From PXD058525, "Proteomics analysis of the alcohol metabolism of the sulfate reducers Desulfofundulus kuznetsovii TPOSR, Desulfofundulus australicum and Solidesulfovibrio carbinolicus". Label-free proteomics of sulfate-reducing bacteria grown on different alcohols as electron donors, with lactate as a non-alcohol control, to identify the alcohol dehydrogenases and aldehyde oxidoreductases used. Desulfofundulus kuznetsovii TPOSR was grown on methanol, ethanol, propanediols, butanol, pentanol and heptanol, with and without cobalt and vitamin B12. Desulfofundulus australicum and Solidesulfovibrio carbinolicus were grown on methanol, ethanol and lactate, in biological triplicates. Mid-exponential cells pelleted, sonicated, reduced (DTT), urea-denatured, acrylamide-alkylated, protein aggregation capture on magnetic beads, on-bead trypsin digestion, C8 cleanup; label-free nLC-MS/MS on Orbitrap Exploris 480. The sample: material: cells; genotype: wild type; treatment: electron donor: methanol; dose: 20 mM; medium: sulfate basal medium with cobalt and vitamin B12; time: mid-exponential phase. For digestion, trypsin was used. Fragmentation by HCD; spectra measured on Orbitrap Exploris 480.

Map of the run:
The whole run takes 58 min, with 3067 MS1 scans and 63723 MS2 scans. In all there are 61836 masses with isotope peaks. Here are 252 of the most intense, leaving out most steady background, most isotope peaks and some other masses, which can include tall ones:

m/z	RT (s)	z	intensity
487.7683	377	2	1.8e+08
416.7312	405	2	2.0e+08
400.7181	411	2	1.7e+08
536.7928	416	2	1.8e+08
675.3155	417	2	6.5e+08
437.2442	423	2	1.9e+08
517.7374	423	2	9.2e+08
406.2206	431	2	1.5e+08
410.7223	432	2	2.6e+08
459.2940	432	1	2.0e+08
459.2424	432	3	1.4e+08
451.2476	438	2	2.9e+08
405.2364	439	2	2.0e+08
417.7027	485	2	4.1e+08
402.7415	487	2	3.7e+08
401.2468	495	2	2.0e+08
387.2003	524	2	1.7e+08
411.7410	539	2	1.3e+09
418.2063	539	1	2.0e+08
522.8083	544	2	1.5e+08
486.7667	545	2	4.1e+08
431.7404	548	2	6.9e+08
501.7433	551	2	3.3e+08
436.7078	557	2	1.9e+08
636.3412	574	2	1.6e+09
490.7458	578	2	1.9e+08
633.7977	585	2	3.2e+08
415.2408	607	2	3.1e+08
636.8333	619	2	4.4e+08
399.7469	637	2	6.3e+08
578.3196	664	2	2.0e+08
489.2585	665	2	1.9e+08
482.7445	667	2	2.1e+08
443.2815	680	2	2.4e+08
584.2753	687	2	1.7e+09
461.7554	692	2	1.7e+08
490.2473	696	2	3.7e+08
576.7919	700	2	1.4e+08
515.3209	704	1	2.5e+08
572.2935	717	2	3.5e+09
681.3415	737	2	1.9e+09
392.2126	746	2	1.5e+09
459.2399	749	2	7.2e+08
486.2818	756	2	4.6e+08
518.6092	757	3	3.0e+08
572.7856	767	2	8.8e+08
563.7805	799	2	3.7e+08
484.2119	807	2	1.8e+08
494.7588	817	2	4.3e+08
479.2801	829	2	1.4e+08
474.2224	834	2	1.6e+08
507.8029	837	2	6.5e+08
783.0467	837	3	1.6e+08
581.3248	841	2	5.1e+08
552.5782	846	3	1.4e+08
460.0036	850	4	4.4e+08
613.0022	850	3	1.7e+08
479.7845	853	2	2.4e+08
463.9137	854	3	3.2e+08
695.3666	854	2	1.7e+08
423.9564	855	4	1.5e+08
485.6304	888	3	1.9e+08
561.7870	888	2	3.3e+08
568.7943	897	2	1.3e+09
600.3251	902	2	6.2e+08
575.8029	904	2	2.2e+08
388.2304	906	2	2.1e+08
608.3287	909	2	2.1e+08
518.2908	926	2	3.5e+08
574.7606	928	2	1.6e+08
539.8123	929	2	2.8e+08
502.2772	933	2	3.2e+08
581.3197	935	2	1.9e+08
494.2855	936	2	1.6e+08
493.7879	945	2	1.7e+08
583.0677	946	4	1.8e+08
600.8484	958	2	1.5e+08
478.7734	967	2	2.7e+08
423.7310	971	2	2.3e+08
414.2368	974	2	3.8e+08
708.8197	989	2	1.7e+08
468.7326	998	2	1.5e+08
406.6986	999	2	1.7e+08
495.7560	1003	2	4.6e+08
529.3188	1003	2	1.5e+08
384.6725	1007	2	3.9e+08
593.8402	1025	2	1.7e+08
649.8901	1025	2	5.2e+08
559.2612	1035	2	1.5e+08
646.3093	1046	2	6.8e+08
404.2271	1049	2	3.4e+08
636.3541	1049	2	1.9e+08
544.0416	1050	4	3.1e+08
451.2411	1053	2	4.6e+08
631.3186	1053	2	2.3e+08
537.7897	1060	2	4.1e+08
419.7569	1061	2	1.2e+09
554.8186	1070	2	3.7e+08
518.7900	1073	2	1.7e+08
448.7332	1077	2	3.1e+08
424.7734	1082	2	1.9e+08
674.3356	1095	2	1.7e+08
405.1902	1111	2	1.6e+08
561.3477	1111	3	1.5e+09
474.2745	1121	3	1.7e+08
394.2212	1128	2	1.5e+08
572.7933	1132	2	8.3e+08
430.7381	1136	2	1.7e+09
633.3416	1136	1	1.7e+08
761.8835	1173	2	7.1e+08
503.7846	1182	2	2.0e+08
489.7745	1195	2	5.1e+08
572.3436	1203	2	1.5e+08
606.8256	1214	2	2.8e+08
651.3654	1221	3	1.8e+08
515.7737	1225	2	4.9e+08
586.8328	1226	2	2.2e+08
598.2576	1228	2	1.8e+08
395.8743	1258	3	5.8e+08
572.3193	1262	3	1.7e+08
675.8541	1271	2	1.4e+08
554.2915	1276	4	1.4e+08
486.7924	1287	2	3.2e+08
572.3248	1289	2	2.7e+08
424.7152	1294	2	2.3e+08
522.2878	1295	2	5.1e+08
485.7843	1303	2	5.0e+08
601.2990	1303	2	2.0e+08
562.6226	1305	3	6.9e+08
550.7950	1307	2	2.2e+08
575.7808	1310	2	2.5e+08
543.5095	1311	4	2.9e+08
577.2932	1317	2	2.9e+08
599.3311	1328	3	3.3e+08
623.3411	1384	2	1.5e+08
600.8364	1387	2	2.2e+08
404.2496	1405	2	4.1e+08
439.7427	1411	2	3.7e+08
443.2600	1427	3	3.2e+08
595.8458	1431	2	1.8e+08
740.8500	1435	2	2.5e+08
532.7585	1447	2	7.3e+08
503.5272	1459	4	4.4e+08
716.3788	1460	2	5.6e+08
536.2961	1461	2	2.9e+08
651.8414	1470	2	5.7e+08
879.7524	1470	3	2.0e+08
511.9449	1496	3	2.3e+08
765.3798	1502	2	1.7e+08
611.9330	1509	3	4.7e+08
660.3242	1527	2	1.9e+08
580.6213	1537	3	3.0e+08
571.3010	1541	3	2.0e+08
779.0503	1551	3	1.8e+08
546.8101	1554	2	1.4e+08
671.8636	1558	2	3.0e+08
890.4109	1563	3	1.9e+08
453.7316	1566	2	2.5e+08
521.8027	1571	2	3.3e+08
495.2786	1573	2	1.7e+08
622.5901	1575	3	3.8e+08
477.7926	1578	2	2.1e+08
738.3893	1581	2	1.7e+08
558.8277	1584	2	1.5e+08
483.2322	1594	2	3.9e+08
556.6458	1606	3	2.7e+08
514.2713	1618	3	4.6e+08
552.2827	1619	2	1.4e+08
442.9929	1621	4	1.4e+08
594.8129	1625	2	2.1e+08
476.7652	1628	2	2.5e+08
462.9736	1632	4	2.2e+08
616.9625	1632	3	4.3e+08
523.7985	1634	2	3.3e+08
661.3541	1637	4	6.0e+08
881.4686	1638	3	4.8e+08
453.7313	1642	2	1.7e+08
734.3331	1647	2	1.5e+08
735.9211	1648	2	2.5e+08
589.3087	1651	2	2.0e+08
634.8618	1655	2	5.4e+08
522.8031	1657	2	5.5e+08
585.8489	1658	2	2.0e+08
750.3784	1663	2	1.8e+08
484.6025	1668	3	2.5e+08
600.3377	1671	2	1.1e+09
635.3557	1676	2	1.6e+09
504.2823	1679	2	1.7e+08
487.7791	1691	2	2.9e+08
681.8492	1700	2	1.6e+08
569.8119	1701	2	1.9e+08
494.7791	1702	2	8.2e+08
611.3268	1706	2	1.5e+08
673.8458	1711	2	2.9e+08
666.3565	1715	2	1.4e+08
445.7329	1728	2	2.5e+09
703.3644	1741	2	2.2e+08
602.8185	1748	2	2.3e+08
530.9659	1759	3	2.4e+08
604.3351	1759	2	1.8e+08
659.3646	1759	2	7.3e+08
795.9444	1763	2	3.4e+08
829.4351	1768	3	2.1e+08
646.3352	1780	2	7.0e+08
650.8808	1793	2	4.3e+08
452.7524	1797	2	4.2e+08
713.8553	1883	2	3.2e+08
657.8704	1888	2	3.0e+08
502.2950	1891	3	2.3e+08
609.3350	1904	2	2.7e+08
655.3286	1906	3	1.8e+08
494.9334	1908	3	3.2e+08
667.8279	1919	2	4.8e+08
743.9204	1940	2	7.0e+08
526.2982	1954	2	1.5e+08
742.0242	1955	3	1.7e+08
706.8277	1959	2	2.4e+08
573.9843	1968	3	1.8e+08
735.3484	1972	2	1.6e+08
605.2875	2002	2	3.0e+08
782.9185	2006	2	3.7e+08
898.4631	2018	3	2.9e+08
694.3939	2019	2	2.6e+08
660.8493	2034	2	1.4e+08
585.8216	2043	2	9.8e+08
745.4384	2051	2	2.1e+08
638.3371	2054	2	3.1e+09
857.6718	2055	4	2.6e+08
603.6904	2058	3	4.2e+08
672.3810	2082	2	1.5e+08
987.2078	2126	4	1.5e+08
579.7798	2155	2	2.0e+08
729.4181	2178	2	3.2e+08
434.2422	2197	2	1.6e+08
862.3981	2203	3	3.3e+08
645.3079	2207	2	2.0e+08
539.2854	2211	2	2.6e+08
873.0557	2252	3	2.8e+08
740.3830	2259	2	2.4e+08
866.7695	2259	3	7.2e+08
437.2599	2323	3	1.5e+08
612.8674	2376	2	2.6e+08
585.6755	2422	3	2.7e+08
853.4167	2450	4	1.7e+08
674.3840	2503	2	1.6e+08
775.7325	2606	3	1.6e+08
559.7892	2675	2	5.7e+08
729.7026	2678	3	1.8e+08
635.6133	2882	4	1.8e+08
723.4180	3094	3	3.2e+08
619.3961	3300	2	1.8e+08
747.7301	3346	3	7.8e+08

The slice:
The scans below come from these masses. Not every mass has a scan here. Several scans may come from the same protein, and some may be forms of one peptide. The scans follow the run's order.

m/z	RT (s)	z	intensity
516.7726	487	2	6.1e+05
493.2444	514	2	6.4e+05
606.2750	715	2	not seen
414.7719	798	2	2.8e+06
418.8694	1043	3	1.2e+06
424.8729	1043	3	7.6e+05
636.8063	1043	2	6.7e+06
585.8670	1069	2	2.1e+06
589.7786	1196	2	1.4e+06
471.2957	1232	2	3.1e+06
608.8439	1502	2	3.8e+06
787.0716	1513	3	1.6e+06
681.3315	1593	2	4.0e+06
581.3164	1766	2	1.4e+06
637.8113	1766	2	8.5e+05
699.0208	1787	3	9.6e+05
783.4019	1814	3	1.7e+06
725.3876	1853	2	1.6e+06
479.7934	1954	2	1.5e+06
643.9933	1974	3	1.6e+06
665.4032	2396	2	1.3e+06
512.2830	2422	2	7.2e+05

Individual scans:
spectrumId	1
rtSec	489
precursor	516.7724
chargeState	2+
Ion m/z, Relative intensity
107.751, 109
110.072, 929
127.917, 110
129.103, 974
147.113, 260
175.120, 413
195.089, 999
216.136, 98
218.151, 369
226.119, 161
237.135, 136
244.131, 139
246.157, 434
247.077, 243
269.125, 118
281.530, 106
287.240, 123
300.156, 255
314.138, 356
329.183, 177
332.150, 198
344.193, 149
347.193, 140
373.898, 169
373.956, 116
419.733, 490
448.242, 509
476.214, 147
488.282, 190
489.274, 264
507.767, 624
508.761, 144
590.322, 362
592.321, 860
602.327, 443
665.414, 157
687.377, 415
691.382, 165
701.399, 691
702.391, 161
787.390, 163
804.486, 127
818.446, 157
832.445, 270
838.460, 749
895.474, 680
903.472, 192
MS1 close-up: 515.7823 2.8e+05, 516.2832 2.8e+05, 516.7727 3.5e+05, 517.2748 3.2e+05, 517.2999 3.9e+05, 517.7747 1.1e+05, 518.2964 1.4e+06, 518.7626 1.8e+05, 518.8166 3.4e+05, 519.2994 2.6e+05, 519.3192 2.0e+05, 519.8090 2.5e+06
Assignment: HGHVNIEAR (almost certain)
Source protein: NarL family transcriptional regulator (C3Y92_16665, A0A4P6HNF1, Solidesulfovibrio carbinolicus)
Ions assigned:
y1 +R	175.120
y2 +A	246.157
y4 +IE	488.282
y5 +N	602.327
y6 +V	701.399
y7 +H	838.460
y7++	419.733
y8 +G	895.474
y8++	448.242
b2 +HG	195.089
b3 +H	332.150
b7	787.390
b3-H2O	314.138
parent-H2O++	507.767
internal HV	237.135
immonium H	110.072

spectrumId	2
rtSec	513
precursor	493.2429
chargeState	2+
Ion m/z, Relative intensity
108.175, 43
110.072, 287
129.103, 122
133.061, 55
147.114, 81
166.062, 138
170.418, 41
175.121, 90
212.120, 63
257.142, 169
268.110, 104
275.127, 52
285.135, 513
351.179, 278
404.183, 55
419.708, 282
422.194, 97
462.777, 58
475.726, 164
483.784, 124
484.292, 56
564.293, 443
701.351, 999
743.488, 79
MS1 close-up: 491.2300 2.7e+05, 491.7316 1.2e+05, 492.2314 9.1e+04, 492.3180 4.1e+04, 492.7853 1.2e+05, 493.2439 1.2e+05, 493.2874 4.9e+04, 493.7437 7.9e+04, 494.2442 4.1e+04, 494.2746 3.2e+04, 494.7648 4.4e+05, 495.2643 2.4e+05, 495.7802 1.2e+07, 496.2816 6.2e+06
Assignment: FHHFQNR (almost certain)
Source protein: NarL family transcriptional regulator (C3Y92_16665, A0A4P6HNF1, Solidesulfovibrio carbinolicus)
Ions assigned:
y1 +R	175.121
y4 +FQN	564.293
y5 +H	701.351
y5++	351.179
y6++ +H	419.708
b2 +FH	285.135
b3 +H	422.194
b3-H2O	404.183
a2	257.142
internal HH	275.127
immonium H	110.072

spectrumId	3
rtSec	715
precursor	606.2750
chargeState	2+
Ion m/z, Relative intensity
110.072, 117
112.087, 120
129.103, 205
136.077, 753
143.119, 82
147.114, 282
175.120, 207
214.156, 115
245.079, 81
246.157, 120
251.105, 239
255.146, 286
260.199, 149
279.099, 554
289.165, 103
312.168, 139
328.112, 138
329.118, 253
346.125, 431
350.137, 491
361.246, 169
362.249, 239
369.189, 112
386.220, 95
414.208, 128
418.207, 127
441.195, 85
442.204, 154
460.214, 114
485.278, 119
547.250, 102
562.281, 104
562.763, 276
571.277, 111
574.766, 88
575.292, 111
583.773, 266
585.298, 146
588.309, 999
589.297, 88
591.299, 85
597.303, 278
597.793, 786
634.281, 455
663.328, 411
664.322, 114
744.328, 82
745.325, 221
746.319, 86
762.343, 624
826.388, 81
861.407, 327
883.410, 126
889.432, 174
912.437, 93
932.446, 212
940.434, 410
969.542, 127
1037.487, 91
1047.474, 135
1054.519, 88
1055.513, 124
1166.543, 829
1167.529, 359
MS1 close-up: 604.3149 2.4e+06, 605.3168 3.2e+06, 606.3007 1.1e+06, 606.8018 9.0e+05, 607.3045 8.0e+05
Assignment: YDAVQSEEGGR selected as M+1 (almost certain)
Source protein: NarL family transcriptional regulator (C3Y92_16665, A0A4P6HNF1, Solidesulfovibrio carbinolicus)
Ions assigned:
y1 +R	175.120
y3 +GG	289.165
y4 +E	418.207
y5 +E	547.250
y6 +S	634.281
y7 +Q	762.343
y8 +V	861.407
y9 +A	932.446
y10 +D	1047.474
b2 +YD	279.099
b3 +A	350.137
y7-H2O	744.328
a2	251.105
internal SEE	346.125
immonium R-NH3	112.087
immonium Y	136.077
y7-H2O 13C	745.325

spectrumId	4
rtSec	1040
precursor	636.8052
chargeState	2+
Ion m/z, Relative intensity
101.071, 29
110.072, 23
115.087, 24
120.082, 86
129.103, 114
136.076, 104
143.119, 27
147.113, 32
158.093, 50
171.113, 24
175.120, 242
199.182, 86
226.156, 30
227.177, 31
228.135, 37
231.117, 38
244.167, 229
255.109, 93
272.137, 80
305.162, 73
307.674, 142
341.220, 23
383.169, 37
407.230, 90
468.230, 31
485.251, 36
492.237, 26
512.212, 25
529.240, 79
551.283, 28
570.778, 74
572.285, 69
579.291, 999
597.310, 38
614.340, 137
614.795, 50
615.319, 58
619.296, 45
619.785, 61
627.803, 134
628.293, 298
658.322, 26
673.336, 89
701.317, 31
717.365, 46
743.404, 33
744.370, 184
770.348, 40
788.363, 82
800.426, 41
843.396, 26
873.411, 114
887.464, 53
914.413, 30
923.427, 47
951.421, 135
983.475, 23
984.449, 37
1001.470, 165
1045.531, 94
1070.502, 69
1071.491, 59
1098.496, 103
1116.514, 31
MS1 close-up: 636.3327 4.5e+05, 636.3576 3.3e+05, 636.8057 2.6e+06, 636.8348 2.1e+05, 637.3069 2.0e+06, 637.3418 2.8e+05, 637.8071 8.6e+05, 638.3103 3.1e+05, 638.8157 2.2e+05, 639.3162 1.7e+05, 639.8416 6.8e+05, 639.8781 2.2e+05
Assignment: DRQEATSYFR (almost certain)
Source protein: Cytochrome C (C3Y92_10325, A0A4P6I1E5, Solidesulfovibrio carbinolicus)
Ions assigned:
y1 +R	175.120
y3 +YF	485.251
y4 +S	572.285
y5 +T	673.336
y6 +A	744.370
y7 +E	873.411
y8 +Q	1001.470
y9++ +R	579.291
b2 +DR	272.137
b4 +QE	529.240
b6 +AT	701.317
b7 +S	788.363
b8 +Y	951.421
b9 +F	1098.496
y1-NH3	158.093
y2-NH3	305.162
y3-NH3	468.230
y8-H2O	983.475
y8-NH3	984.449
y8-H2O++	492.237
y9-NH3++	570.778
b2-NH3	255.109
b3-NH3	383.169
b4-NH3	512.212
b7-H2O	770.348
a8	923.427
a9	1070.502
parent-H2O++	627.803
parent-NH3++	628.293
immonium Q	101.071
immonium F	120.082
immonium Y	136.076

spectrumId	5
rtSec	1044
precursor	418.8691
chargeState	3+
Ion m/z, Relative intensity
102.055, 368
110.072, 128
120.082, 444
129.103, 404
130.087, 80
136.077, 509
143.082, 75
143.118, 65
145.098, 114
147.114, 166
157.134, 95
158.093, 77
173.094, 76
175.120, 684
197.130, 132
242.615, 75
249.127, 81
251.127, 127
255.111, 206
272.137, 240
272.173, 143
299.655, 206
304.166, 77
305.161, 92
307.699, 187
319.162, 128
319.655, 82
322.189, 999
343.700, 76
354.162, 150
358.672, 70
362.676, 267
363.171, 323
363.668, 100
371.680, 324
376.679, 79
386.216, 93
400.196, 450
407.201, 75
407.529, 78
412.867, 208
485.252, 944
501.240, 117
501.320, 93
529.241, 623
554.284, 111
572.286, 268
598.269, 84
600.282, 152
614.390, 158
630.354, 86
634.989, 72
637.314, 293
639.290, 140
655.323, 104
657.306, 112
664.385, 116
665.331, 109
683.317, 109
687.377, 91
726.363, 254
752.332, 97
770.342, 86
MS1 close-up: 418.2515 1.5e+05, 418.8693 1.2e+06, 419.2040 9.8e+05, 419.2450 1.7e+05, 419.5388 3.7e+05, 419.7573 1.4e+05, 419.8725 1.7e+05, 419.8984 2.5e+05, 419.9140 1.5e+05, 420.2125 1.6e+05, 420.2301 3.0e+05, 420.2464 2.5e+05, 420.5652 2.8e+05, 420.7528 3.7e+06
Compared with scan 4, this peptide measures about 18.01 Da lighter. Recurring here: that scan's b2, b4, y1, y3 and y4. Moved by the same mass: that scan's b6 to 683.317, b7 to 770.342, y5 to 655.323, y6 to 726.363.
Assignment: DRQEAT(-h2o)SYFR (highly likely)
Source protein: Cytochrome C (C3Y92_10325, A0A4P6I1E5, Solidesulfovibrio carbinolicus)
Ions assigned:
y1 +R	175.120
y2 +F	322.189
y3 +Y	485.252
y4 +S	572.286
y5 +T(-h2o)	655.323
y6 +A	726.363
b2 +DR	272.137
b3 +Q	400.196
b4 +E	529.241
b5 +A	600.282
b6 +T(-h2o)	683.317
b7 +S	770.342
y1-NH3	158.093
y2-NH3	305.161
y5-H2O	637.314
y5-H2O++	319.162
y5-NH3++	319.655
b2-NH3	255.111
b7-H2O	752.332
parent-H2O+++	412.867
immonium E	102.055
immonium F	120.082
immonium Y	136.077

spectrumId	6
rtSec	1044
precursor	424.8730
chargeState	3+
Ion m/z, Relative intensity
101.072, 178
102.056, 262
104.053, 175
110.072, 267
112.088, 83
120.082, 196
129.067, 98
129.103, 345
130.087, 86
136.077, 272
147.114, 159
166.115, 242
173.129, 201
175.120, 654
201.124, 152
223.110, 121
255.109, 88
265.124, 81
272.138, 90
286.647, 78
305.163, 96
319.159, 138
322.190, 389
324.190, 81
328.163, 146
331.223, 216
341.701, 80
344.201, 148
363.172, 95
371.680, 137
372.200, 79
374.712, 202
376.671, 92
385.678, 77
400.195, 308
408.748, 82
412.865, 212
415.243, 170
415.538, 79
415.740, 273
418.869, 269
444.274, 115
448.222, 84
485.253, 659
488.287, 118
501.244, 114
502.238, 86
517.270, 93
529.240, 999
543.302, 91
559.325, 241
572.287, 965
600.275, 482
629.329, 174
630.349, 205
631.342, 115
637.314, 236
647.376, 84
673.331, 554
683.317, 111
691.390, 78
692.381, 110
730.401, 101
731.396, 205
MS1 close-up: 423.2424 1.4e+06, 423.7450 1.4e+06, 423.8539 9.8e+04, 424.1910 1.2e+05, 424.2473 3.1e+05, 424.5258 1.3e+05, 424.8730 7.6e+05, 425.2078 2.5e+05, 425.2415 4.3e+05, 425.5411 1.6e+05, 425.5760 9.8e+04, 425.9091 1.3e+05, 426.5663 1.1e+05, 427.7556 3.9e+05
Same neutral mass as scan 4, in a different charge state and at about the same time. Recurring here: that scan's b2, b4, y1, y3, y4 and y5.
Assignment: DRQEATSYFR (almost certain)
Source protein: Cytochrome C (C3Y92_10325, A0A4P6I1E5, Solidesulfovibrio carbinolicus)
Ions assigned:
y1 +R	175.120
y2 +F	322.190
y3 +Y	485.253
y4 +S	572.287
y4++	286.647
y5 +T	673.331
y8++ +QEA	501.244
b2 +DR	272.138
b3 +Q	400.195
b4 +E	529.240
b4++	265.124
b5 +A	600.275
y2-NH3	305.163
y5-H2O++	328.163
b2-NH3	255.109
b6-H2O	683.317
b7-H2O++	385.678
a3	372.200
parent-H2O+++	418.869
immonium Q	101.072
immonium E	102.056
immonium R-NH3	112.088
immonium F	120.082
immonium Y	136.077

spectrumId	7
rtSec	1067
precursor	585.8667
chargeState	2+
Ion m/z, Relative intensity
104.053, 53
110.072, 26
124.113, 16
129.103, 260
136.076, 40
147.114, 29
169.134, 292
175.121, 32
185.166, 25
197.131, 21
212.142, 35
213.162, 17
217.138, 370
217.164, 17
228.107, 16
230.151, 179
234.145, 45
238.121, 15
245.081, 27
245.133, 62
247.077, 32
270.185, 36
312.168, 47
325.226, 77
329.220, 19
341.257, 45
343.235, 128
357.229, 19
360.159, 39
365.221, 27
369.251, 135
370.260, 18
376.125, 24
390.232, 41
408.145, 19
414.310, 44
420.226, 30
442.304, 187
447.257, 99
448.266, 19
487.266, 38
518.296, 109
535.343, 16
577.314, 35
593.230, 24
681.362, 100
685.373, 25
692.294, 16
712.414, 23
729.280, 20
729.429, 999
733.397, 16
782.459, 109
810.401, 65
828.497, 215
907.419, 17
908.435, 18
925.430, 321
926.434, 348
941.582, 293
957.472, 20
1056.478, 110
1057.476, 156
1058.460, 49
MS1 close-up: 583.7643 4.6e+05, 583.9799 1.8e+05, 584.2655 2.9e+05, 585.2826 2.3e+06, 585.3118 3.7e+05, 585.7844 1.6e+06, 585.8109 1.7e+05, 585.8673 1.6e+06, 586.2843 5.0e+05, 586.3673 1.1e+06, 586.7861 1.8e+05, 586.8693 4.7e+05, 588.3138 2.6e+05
Assignment: TKLVPIVSSAR (almost certain)
Source protein: Nitronate monooxygenase (C3Y92_12785, A0A4P6HN50, Solidesulfovibrio carbinolicus)
Ions assigned:
y1 +R	175.121
y4 +SSA	420.226
y7 +PIV	729.429
y7++	365.221
y8 +V	828.497
y9 +L	941.582
y10++ +K	535.343
b2 +TK	230.151
b3 +L	343.235
b4 +V	442.304
b5++ +P	270.185
b2-H2O	212.142
b3-H2O	325.226
a4	414.310
internal KLV	341.257
Probably mixed in: IMDEYAGGVSK (2+, m/z 585.28): y1 147.114, y2 234.145, b2 245.133, b3 360.159, y5 447.257, y6 518.296, y7 681.362, y8 810.401, y9 925.430, y10 1056.478

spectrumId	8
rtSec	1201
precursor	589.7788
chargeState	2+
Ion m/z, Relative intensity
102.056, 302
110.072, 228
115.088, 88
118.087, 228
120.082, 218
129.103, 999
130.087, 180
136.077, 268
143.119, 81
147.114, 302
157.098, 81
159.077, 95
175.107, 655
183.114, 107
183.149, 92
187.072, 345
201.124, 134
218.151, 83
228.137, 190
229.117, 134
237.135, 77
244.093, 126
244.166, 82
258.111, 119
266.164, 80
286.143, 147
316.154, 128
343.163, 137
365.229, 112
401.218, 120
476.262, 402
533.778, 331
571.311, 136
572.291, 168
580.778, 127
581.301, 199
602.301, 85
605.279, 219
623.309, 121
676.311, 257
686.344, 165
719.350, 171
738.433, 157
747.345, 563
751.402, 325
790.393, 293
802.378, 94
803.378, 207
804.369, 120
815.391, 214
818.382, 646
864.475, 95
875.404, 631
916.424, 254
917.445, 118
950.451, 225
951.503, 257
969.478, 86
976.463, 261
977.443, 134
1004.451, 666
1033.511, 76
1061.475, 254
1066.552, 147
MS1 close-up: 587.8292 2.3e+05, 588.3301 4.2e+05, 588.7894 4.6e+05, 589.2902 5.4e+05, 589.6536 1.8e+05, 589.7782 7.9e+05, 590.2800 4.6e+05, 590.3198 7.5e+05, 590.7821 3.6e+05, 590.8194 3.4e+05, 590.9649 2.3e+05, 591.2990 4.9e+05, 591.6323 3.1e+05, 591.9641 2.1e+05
Assignment: GRFEDAAAGEGV (almost certain)
Source protein: Asparaginase (C3Y92_17475, A0A4P6HQ78, Solidesulfovibrio carbinolicus)
Ions assigned:
y1 +V	118.087
y2 +G	175.107
b5	605.279
b6 +A	676.311
b7 +A	747.345
b8 +A	818.382
b9 +G	875.404
b10 +E	1004.451
b11 +G	1061.475
y2-H2O	157.098
y3-H2O	286.143
y4-H2O	343.163
a7	719.350
a8	790.393
parent-H2O++	580.778
internal GEG	244.093
internal DAA	258.111
immonium E	102.056
immonium F	120.082
Probably mixed in: LDSLKEEFAK (2+, m/z 590.32): y1 147.114, y2 218.151, b3 316.154, y5 623.309, y6 751.402, y9 1066.552

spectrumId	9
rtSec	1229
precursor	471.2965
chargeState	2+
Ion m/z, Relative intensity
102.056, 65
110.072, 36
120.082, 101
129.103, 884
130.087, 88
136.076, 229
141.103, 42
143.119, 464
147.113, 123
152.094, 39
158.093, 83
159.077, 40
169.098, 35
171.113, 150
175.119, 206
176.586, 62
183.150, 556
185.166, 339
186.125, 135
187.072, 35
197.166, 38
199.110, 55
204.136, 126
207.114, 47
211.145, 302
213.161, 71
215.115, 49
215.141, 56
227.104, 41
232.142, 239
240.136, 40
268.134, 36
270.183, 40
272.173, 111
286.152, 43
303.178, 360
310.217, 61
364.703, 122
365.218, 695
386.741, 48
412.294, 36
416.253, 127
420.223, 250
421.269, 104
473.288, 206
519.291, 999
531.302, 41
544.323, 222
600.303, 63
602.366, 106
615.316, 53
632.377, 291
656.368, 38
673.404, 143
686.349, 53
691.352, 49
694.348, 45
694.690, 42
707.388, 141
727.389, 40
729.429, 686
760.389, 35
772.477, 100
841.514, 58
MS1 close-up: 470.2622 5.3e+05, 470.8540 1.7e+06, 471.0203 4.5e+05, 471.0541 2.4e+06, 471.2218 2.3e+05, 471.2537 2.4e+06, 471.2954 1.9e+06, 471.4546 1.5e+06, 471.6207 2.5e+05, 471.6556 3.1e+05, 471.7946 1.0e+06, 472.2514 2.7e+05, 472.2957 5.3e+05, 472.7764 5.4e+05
Relative to scan 7, this peptide measures about 229.14 Da lighter. Shared peaks include scan 7's y1, y4, y7 and y7++. Moved by the same mass: scan 7's b4 to 213.161 (b2 here).
Assignment: LVPIVSSAR (almost certain)
Source protein: Nitronate monooxygenase (C3Y92_12785, A0A4P6HN50, Solidesulfovibrio carbinolicus)
Ions assigned:
y1 +R	175.119
y4 +SSA	420.223
y5 +V	519.291
y6 +I	632.377
y7 +P	729.429
y7++	365.218
b2 +LV	213.161
b3 +P	310.217
y1-NH3	158.093
a2	185.166

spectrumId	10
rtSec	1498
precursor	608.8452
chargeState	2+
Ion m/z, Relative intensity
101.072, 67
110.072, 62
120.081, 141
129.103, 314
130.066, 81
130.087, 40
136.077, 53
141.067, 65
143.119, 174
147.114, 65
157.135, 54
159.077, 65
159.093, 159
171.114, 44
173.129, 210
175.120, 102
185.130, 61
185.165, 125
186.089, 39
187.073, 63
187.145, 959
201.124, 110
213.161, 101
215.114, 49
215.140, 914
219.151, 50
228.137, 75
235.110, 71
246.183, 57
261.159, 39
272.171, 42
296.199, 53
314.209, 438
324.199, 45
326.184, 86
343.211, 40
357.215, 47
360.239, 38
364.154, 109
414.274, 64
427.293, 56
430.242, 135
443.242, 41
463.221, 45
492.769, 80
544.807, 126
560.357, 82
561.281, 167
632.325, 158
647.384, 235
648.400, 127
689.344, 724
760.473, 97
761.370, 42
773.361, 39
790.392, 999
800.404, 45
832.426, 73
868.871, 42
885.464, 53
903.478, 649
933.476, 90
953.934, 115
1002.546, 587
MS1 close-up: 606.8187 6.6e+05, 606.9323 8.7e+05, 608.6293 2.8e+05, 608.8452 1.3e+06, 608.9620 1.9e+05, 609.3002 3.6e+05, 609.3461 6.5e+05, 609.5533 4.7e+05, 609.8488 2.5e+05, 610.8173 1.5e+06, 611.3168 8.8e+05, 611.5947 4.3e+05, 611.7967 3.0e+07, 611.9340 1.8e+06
Assignment: TIVLTGAMSPAR (almost certain)
Source protein: Asparaginase (C3Y92_17475, A0A4P6HQ78, Solidesulfovibrio carbinolicus)
Ions assigned:
y1 +R	175.120
y3 +PA	343.211
y4 +S	430.242
y5 +M	561.281
y6 +A	632.325
y7 +G	689.344
y8 +T	790.392
y9 +L	903.478
y10 +V	1002.546
b2 +TI	215.140
b3 +V	314.209
b4 +L	427.293
y3-NH3	326.184
y8-NH3	773.361
y9-H2O	885.464
y10-H2O++	492.769
b3-H2O	296.199
a2	187.145
internal TG-H2O	141.067
internal TG	159.077
internal IV-CO	185.165
internal IV	213.161

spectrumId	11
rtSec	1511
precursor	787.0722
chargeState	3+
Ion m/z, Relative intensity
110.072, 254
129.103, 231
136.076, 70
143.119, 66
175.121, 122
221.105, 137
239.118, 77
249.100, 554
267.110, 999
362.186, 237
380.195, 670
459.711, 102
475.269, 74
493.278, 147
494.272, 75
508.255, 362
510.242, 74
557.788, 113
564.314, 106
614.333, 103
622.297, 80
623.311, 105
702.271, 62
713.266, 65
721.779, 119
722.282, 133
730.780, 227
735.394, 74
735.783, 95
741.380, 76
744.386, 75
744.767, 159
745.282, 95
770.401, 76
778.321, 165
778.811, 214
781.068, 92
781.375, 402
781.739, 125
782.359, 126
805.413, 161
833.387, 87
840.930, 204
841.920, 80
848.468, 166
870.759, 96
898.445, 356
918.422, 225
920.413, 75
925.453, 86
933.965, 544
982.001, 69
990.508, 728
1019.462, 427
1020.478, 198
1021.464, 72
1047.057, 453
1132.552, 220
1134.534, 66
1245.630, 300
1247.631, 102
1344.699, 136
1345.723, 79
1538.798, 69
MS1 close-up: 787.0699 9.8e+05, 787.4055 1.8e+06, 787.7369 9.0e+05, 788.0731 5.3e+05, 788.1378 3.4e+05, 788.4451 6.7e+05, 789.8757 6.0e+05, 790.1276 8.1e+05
Assignment: EHILADAAGHVLITHGTDTMTR (almost certain)
Source protein: Asparaginase (C3Y92_17475, A0A4P6HQ78, Solidesulfovibrio carbinolicus)
Ions assigned:
y1 +R	175.121
y4 +TMT	508.255
y8	918.422
y8++	459.711
y9 +T	1019.462
y9++	510.242
y10 +I	1132.552
y11 +L	1245.630
y11++	623.311
y12 +V	1344.699
y13++ +H	741.380
y14 +G	1538.798
y15++ +A	805.413
y16++ +A	840.930
y17++ +D	898.445
y18++ +A	933.965
y19++ +L	990.508
y20++ +I	1047.057
b2 +EH	267.110
b3 +I	380.195
b4 +L	493.278
b5 +A	564.314
b11++	557.788
b12++ +L	614.333
y18-NH3++	925.453
y19-NH3++	982.001
b2-H2O	249.100
b3-H2O	362.186
b4-H2O	475.269
a2	239.118
parent-H2O+++	781.068
immonium H	110.072

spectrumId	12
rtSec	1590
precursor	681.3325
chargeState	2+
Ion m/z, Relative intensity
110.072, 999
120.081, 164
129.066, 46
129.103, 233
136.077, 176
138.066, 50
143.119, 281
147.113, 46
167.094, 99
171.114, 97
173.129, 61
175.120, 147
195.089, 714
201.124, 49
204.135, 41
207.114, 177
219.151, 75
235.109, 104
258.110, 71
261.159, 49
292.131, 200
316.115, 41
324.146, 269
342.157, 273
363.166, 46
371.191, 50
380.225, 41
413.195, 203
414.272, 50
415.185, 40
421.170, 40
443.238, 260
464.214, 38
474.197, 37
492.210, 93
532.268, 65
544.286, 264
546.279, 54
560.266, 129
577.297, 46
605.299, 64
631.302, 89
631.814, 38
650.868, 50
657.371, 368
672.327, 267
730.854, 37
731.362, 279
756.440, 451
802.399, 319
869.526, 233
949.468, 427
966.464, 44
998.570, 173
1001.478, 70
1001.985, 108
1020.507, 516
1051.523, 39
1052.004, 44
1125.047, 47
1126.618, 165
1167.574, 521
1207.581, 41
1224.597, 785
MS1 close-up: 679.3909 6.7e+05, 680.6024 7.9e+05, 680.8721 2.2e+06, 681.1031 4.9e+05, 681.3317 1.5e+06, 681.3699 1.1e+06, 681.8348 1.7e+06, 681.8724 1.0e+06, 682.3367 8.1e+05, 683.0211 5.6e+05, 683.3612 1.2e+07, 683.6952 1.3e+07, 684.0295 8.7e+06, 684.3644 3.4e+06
Assignment: HGFAFAGQNAWR (almost certain)
Source protein: Nitronate monooxygenase (C3Y92_12785, A0A4P6HN50, Solidesulfovibrio carbinolicus)
Ions assigned:
y1 +R	175.120
y4 +NAW	546.279
y6 +GQ	731.362
y7 +A	802.399
y8 +F	949.468
y9 +A	1020.507
y10 +F	1167.574
y11 +G	1224.597
b2 +HG	195.089
b3 +F	342.157
b4 +A	413.195
b5 +F	560.266
b6 +A	631.302
b3-H2O	324.146
a2	167.094
a5	532.268
parent-H2O++	672.327
internal AG	129.066
immonium H	110.072
immonium F	120.081
Probably mixed in: AYGAEIVLTPGNR (2+, m/z 680.87): b2 235.109, b3 292.131, b4 363.166, y4 443.238, b5 492.210, y5 544.286, b6 605.299, y6 657.371, y7 756.440, y8 869.526, y9 998.570

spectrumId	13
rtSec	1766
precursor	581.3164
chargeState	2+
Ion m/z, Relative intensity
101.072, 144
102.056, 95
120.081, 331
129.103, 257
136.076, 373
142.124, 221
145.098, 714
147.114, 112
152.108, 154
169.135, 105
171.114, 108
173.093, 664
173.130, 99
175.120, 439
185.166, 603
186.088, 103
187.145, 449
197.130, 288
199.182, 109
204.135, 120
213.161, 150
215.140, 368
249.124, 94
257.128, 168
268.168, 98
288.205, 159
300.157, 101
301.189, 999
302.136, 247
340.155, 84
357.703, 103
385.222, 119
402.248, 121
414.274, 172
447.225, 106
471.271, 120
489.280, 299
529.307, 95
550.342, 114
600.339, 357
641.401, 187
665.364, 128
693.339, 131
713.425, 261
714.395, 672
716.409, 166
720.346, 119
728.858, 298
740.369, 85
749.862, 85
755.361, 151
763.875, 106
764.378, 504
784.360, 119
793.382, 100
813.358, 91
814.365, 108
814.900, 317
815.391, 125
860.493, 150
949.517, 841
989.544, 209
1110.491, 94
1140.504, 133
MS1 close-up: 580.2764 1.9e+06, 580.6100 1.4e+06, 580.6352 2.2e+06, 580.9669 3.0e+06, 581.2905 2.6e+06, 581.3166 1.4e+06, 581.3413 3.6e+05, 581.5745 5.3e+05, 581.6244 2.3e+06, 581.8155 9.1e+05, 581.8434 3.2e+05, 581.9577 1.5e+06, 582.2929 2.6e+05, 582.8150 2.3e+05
Assignment: TAEFLADIPGK (almost certain)
Source protein: Asparaginase (C3Y92_17475, A0A4P6HQ78, Solidesulfovibrio carbinolicus)
Ions assigned:
y1 +K	147.114
y2 +G	204.135
y3 +P	301.189
y4 +I	414.274
y5 +D	529.307
y6 +A	600.339
y7 +L	713.425
y8 +F	860.493
y9 +E	989.544
b2 +TA	173.093
b3 +E	302.136
y1-H2O	129.103
a2	145.098
internal IPG	268.168
internal LAD	300.157
internal FLAD	447.225
immonium E	102.056
immonium F	120.081

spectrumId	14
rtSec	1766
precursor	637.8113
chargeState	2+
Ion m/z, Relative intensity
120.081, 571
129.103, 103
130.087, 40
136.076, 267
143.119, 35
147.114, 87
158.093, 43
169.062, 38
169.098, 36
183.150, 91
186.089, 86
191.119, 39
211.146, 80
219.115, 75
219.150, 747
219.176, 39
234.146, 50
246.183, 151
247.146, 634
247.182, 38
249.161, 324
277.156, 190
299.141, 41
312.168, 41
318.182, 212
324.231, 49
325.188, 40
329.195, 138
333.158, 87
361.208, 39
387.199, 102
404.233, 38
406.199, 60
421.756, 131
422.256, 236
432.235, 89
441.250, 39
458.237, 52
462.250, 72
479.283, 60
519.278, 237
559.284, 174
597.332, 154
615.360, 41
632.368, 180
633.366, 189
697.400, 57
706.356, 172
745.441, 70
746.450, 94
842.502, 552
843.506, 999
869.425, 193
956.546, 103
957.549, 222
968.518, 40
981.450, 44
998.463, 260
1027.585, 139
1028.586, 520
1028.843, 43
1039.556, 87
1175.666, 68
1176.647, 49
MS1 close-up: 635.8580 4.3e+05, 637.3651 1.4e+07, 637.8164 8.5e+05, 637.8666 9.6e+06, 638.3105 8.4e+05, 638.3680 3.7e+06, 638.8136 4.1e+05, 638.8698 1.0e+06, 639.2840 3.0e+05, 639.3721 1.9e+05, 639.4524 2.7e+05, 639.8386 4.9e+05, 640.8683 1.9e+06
Assignment: YLEYFTEPGR (almost certain)
Source protein: NarL family transcriptional regulator (C3Y92_16665, A0A4P6HNF1, Solidesulfovibrio carbinolicus)
Ions assigned:
y3 +PGR	329.195
y4 +E	458.237
y5 +T	559.284
y6 +F	706.356
y7 +Y	869.425
y8 +E	998.463
b2 +YL	277.156
b3 +E	406.199
y1-NH3	158.093
y3-NH3	312.168
a2	249.161
immonium F	120.081
immonium Y	136.076
Probably mixed in: VFANPIISADVK (2+, m/z 637.37): y1 147.114, y2 246.183, b2 247.146, b3 318.182, y3 361.208, y5 519.278, y6 632.368, y8 842.502, y9 956.546, y10 1027.585

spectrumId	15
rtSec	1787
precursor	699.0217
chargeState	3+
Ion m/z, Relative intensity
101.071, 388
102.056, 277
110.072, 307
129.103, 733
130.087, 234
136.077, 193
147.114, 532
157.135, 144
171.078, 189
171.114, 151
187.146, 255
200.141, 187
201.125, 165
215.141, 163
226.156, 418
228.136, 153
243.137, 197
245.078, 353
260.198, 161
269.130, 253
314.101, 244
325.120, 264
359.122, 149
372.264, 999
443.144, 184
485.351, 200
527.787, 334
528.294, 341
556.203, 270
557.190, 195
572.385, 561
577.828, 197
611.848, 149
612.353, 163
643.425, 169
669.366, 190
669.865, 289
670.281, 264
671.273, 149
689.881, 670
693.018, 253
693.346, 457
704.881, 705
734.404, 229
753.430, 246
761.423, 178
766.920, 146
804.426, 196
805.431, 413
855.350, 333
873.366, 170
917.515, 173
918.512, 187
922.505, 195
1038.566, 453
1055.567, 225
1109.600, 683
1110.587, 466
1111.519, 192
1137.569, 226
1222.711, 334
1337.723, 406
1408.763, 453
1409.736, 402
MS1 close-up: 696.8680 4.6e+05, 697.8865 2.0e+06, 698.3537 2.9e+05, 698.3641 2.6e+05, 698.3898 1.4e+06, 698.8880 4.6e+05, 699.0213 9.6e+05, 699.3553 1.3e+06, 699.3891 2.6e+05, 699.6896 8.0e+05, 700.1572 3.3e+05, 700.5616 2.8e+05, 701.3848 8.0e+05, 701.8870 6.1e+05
Assignment: not identified

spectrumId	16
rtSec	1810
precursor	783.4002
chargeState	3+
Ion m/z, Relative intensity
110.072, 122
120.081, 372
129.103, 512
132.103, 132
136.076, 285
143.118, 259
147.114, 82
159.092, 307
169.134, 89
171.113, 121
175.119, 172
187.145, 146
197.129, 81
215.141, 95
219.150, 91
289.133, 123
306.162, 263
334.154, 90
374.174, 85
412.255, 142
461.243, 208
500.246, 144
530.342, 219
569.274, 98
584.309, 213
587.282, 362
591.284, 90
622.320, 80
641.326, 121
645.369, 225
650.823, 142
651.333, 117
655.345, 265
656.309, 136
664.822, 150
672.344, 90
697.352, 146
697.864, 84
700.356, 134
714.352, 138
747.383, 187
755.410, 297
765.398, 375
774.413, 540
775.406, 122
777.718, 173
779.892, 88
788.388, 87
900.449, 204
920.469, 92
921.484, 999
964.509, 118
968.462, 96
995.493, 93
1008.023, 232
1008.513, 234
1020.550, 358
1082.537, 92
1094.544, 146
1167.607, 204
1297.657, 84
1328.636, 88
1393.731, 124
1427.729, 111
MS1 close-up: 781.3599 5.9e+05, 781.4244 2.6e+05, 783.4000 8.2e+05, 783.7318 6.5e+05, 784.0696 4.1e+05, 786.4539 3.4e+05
Assignment: unidentified

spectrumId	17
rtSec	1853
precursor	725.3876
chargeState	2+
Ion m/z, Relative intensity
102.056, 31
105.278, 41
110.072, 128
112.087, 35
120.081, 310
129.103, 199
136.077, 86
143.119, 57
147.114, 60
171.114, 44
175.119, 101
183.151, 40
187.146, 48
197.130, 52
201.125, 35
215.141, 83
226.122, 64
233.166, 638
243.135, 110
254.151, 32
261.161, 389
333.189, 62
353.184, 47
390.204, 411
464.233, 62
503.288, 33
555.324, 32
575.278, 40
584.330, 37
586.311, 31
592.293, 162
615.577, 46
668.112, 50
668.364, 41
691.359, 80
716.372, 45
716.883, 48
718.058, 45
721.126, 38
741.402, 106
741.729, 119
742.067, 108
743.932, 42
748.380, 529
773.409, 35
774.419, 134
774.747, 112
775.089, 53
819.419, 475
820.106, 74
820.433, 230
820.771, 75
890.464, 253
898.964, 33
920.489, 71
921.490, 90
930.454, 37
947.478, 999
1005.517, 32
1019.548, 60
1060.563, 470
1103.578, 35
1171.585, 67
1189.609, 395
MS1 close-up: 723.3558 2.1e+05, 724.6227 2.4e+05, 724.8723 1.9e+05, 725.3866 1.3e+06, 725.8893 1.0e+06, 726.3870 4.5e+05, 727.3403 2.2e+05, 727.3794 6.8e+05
Assignment: FIELGAAGVQMGTR (almost certain)
Source protein: Nitronate monooxygenase (C3Y92_12785, A0A4P6HN50, Solidesulfovibrio carbinolicus)
Ions assigned:
y1 +R	175.119
y3 +GT	333.189
y4 +M	464.233
y5 +Q	592.293
y6 +V	691.359
y7 +G	748.380
y8 +A	819.419
y9 +A	890.464
y10 +G	947.478
y11 +L	1060.563
y12 +E	1189.609
b2 +FI	261.161
b3 +E	390.204
b4 +L	503.288
y10-NH3	930.454
y12-H2O	1171.585
b8-H2O	741.402
a2	233.166
parent-H2O++	716.372
internal LG-CO	143.119
internal LG	171.114
internal IE-CO	215.141
internal IE	243.135
immonium E	102.056
immonium R-NH3	112.087
immonium F	120.081

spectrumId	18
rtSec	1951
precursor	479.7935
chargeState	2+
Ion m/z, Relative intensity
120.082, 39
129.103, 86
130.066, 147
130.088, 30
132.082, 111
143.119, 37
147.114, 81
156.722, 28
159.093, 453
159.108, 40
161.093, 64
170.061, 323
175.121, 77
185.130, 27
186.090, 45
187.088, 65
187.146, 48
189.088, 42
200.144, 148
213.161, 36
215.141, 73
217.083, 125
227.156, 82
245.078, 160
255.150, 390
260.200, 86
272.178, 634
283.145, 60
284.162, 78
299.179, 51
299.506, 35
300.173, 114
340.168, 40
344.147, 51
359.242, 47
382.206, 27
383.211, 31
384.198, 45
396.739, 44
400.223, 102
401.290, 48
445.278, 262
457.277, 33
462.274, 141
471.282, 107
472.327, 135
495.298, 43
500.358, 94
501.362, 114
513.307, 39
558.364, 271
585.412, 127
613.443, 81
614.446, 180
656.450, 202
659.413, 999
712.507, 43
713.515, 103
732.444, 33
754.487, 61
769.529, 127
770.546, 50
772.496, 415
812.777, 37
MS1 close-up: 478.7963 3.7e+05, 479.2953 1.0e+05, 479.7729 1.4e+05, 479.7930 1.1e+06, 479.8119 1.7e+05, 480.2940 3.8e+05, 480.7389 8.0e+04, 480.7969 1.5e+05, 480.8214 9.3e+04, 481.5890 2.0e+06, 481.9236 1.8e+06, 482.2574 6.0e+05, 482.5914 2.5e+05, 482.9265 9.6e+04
Assignment: WLTLGQIK (almost certain)
Source protein: NarL family transcriptional regulator (C3Y92_16665, A0A4P6HNF1, Solidesulfovibrio carbinolicus)
Ions assigned:
y1 +K	147.114
y2 +I	260.200
y4 +GQ	445.278
y5 +L	558.364
y6 +T	659.413
y7 +L	772.496
b2 +WL	300.173
y1-H2O	129.103
y1-NH3	130.088
y7-H2O	754.487
b3-H2O	383.211
a2	272.178
parent-NH3++	471.282
internal GQ	186.090
internal LT-CO	187.146
internal LT	215.141
internal TLGQ	400.223
immonium W	159.093
Probably mixed in: STLALILAR (2+, m/z 479.31): y1 175.121, b2 189.088, y3 359.242, y4 472.327, y5 585.412, y6 656.450, y7 769.529

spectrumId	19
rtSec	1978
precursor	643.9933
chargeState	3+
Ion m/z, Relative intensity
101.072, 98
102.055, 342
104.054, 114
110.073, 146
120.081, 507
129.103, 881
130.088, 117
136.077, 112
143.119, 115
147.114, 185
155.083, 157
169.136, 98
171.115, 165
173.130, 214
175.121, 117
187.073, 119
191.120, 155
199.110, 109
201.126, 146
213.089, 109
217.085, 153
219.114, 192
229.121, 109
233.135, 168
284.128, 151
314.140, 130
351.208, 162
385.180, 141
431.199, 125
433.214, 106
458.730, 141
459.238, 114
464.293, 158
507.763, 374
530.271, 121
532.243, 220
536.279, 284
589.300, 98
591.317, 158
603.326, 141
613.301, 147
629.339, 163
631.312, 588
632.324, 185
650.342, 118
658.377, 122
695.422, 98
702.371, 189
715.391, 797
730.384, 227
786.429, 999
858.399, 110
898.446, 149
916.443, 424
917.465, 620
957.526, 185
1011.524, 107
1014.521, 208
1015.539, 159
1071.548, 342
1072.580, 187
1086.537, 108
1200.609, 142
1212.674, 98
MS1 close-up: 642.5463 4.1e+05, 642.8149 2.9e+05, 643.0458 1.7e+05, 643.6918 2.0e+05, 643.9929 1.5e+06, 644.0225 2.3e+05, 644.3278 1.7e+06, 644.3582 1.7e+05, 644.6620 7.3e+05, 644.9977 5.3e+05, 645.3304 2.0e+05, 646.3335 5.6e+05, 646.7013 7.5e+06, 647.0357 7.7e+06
Assignment: TPDAFVVEGPMAGGHLGFK (almost certain)
Source protein: Nitronate monooxygenase (C3Y92_12785, A0A4P6HN50, Solidesulfovibrio carbinolicus)
Ions assigned:
y1 +K	147.114
y3 +GF	351.208
y4 +L	464.293
y6 +GH	658.377
y7 +G	715.391
y8 +A	786.429
y9 +M	917.465
y9++	459.238
y10 +P	1014.521
y10++	507.763
y11 +G	1071.548
y11++	536.279
y12 +E	1200.609
y13++ +V	650.342
b2 +TP	199.110
b3 +D	314.140
b4 +A	385.180
b5 +F	532.243
b6 +V	631.312
b7 +V	730.384
b9 +EG	916.443
y1-H2O	129.103
y1-NH3	130.088
b6-H2O	613.301
b9-H2O	898.446
a2	171.115
internal GP	155.083
internal DA	187.073
internal AF-CO	191.120
internal VE-CO	201.126
internal PD	213.089
internal AF	219.114
internal VE	229.121
internal PDA	284.128
internal PDAF	431.199
internal DAFV	433.214
immonium E	102.055
immonium M	104.054
immonium H	110.073
immonium F	120.081

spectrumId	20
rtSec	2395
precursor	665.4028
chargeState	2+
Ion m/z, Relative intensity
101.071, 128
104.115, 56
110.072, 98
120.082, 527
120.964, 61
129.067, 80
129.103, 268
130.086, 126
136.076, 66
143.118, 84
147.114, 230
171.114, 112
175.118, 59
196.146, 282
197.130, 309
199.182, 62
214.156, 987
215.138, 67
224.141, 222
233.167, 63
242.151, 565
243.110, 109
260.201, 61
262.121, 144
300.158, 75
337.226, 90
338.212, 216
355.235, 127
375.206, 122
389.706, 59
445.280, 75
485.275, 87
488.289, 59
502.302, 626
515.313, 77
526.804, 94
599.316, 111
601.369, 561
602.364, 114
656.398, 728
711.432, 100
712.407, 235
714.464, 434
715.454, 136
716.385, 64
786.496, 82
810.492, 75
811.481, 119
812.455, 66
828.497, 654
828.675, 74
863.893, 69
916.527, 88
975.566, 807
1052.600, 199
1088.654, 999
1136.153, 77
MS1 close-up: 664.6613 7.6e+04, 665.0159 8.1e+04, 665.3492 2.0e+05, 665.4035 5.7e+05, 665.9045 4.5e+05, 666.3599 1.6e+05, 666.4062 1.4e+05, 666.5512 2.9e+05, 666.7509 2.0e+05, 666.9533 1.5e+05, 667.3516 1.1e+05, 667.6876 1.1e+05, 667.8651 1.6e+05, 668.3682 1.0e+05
Assignment: QILFNLVGNAIK (more likely than not) or QILFNLVGNALK (less likely)
The I/L forms fit the peaks equally well.
Source protein: histidine kinase (C3Y92_16045, A0A4P6I3Z8, Solidesulfovibrio carbinolicus)
Ions assigned (top candidate):
y1 +K	147.114
y2 +I	260.201
y4 +NA	445.280
y6 +VG	601.369
y7 +L	714.464
y9 +FN	975.566
y9++	488.289
y10 +L	1088.654
b2 +QI	242.151
b3 +L	355.235
b4 +F	502.302
b7 +NLV	828.497
y1-H2O	129.103
y1-NH3	130.086
b2-H2O	224.141
b3-H2O	337.226
b3-NH3	338.212
b4-NH3	485.275
b5-NH3	599.316
b6-H2O	711.432
b6-NH3	712.407
b7-H2O	810.492
b7-NH3	811.481
b10-H2O	1052.600
a1	101.071
a2	214.156
parent-H2O++	656.398
internal GNA	243.110
internal FN	262.121
internal LFN	375.206
immonium F	120.082

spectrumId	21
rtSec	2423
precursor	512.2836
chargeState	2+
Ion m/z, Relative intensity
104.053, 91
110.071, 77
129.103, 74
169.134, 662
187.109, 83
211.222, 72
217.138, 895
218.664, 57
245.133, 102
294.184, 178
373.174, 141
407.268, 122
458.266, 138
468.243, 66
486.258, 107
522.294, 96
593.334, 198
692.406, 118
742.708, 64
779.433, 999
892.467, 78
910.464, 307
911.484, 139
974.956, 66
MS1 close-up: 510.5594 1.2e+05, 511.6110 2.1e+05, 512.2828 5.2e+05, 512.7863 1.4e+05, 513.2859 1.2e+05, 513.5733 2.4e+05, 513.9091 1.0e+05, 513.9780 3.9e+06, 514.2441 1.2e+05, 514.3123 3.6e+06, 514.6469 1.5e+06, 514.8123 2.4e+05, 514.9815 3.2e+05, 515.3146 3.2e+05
Assignment: IMSVADLFK (almost certain)
Source protein: Nitronate monooxygenase (C3Y92_12785, A0A4P6HN50, Solidesulfovibrio carbinolicus)
Ions assigned:
y2 +FK	294.184
y3 +L	407.268
y4 +D	522.294
y5 +A	593.334
y6 +V	692.406
y7 +S	779.433
b2 +IM	245.133
y1-H2O	129.103
y8-H2O	892.467
a2	217.138
internal SV	187.109
internal SVAD	373.174
immonium M	104.053

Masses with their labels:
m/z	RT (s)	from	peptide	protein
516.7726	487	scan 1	HGHVNIEAR	NarL family transcriptional regulator (A0A4P6HNF1)
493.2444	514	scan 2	FHHFQNR	NarL family transcriptional regulator (A0A4P6HNF1)
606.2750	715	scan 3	YDAVQSEEGGR selected as M+1	NarL family transcriptional regulator (A0A4P6HNF1)
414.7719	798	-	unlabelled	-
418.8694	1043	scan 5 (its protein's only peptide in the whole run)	DRQEAT(-h2o)SYFR	Cytochrome C (A0A4P6I1E5) (rests on one peptide)
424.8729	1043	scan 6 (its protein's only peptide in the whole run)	DRQEATSYFR	Cytochrome C (A0A4P6I1E5) (rests on one peptide)
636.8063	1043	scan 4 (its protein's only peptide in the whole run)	DRQEATSYFR	Cytochrome C (A0A4P6I1E5) (rests on one peptide)
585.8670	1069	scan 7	TKLVPIVSSAR	Nitronate monooxygenase (A0A4P6HN50)
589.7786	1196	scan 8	GRFEDAAAGEGV	Asparaginase (A0A4P6HQ78)
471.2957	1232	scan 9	LVPIVSSAR	Nitronate monooxygenase (A0A4P6HN50)
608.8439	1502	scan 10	TIVLTGAMSPAR	Asparaginase (A0A4P6HQ78)
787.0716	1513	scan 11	EHILADAAGHVLITHGTDTMTR	Asparaginase (A0A4P6HQ78)
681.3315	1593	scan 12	HGFAFAGQNAWR	Nitronate monooxygenase (A0A4P6HN50)
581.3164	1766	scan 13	TAEFLADIPGK	Asparaginase (A0A4P6HQ78)
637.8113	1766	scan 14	YLEYFTEPGR	NarL family transcriptional regulator (A0A4P6HNF1)
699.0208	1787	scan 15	unlabelled	-
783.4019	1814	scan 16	unlabelled	-
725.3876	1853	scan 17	FIELGAAGVQMGTR	Nitronate monooxygenase (A0A4P6HN50)
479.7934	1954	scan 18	WLTLGQIK	NarL family transcriptional regulator (A0A4P6HNF1)
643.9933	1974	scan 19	TPDAFVVEGPMAGGHLGFK	Nitronate monooxygenase (A0A4P6HN50)
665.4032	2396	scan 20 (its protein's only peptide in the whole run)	QILFNLVGNAIK (I or L uncertain)	histidine kinase (A0A4P6I3Z8) (rests on one peptide)
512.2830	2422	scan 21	IMSVADLFK	Nitronate monooxygenase (A0A4P6HN50)

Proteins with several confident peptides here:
- Scans 1, 2, 3, 14 and 18: 5 peptides of NarL family transcriptional regulator (C3Y92_16665, A0A4P6HNF1, Solidesulfovibrio carbinolicus). These scans cover residues 150-159, 199-206, 402-419 and 451-459 of its 472 residues.
- Scans 7, 9, 12, 17, 19 and 21: 6 peptides of Nitronate monooxygenase (C3Y92_12785, A0A4P6HN50, Solidesulfovibrio carbinolicus). These scans cover residues 130-140, 156-174, 224-237, 325-336 and 340-348 of its 363 residues.
- Scans 8, 10, 11 and 13: 4 peptides of Asparaginase (C3Y92_17475, A0A4P6HQ78, Solidesulfovibrio carbinolicus). These scans cover residues 66-110 and 155-166 of its 166 residues.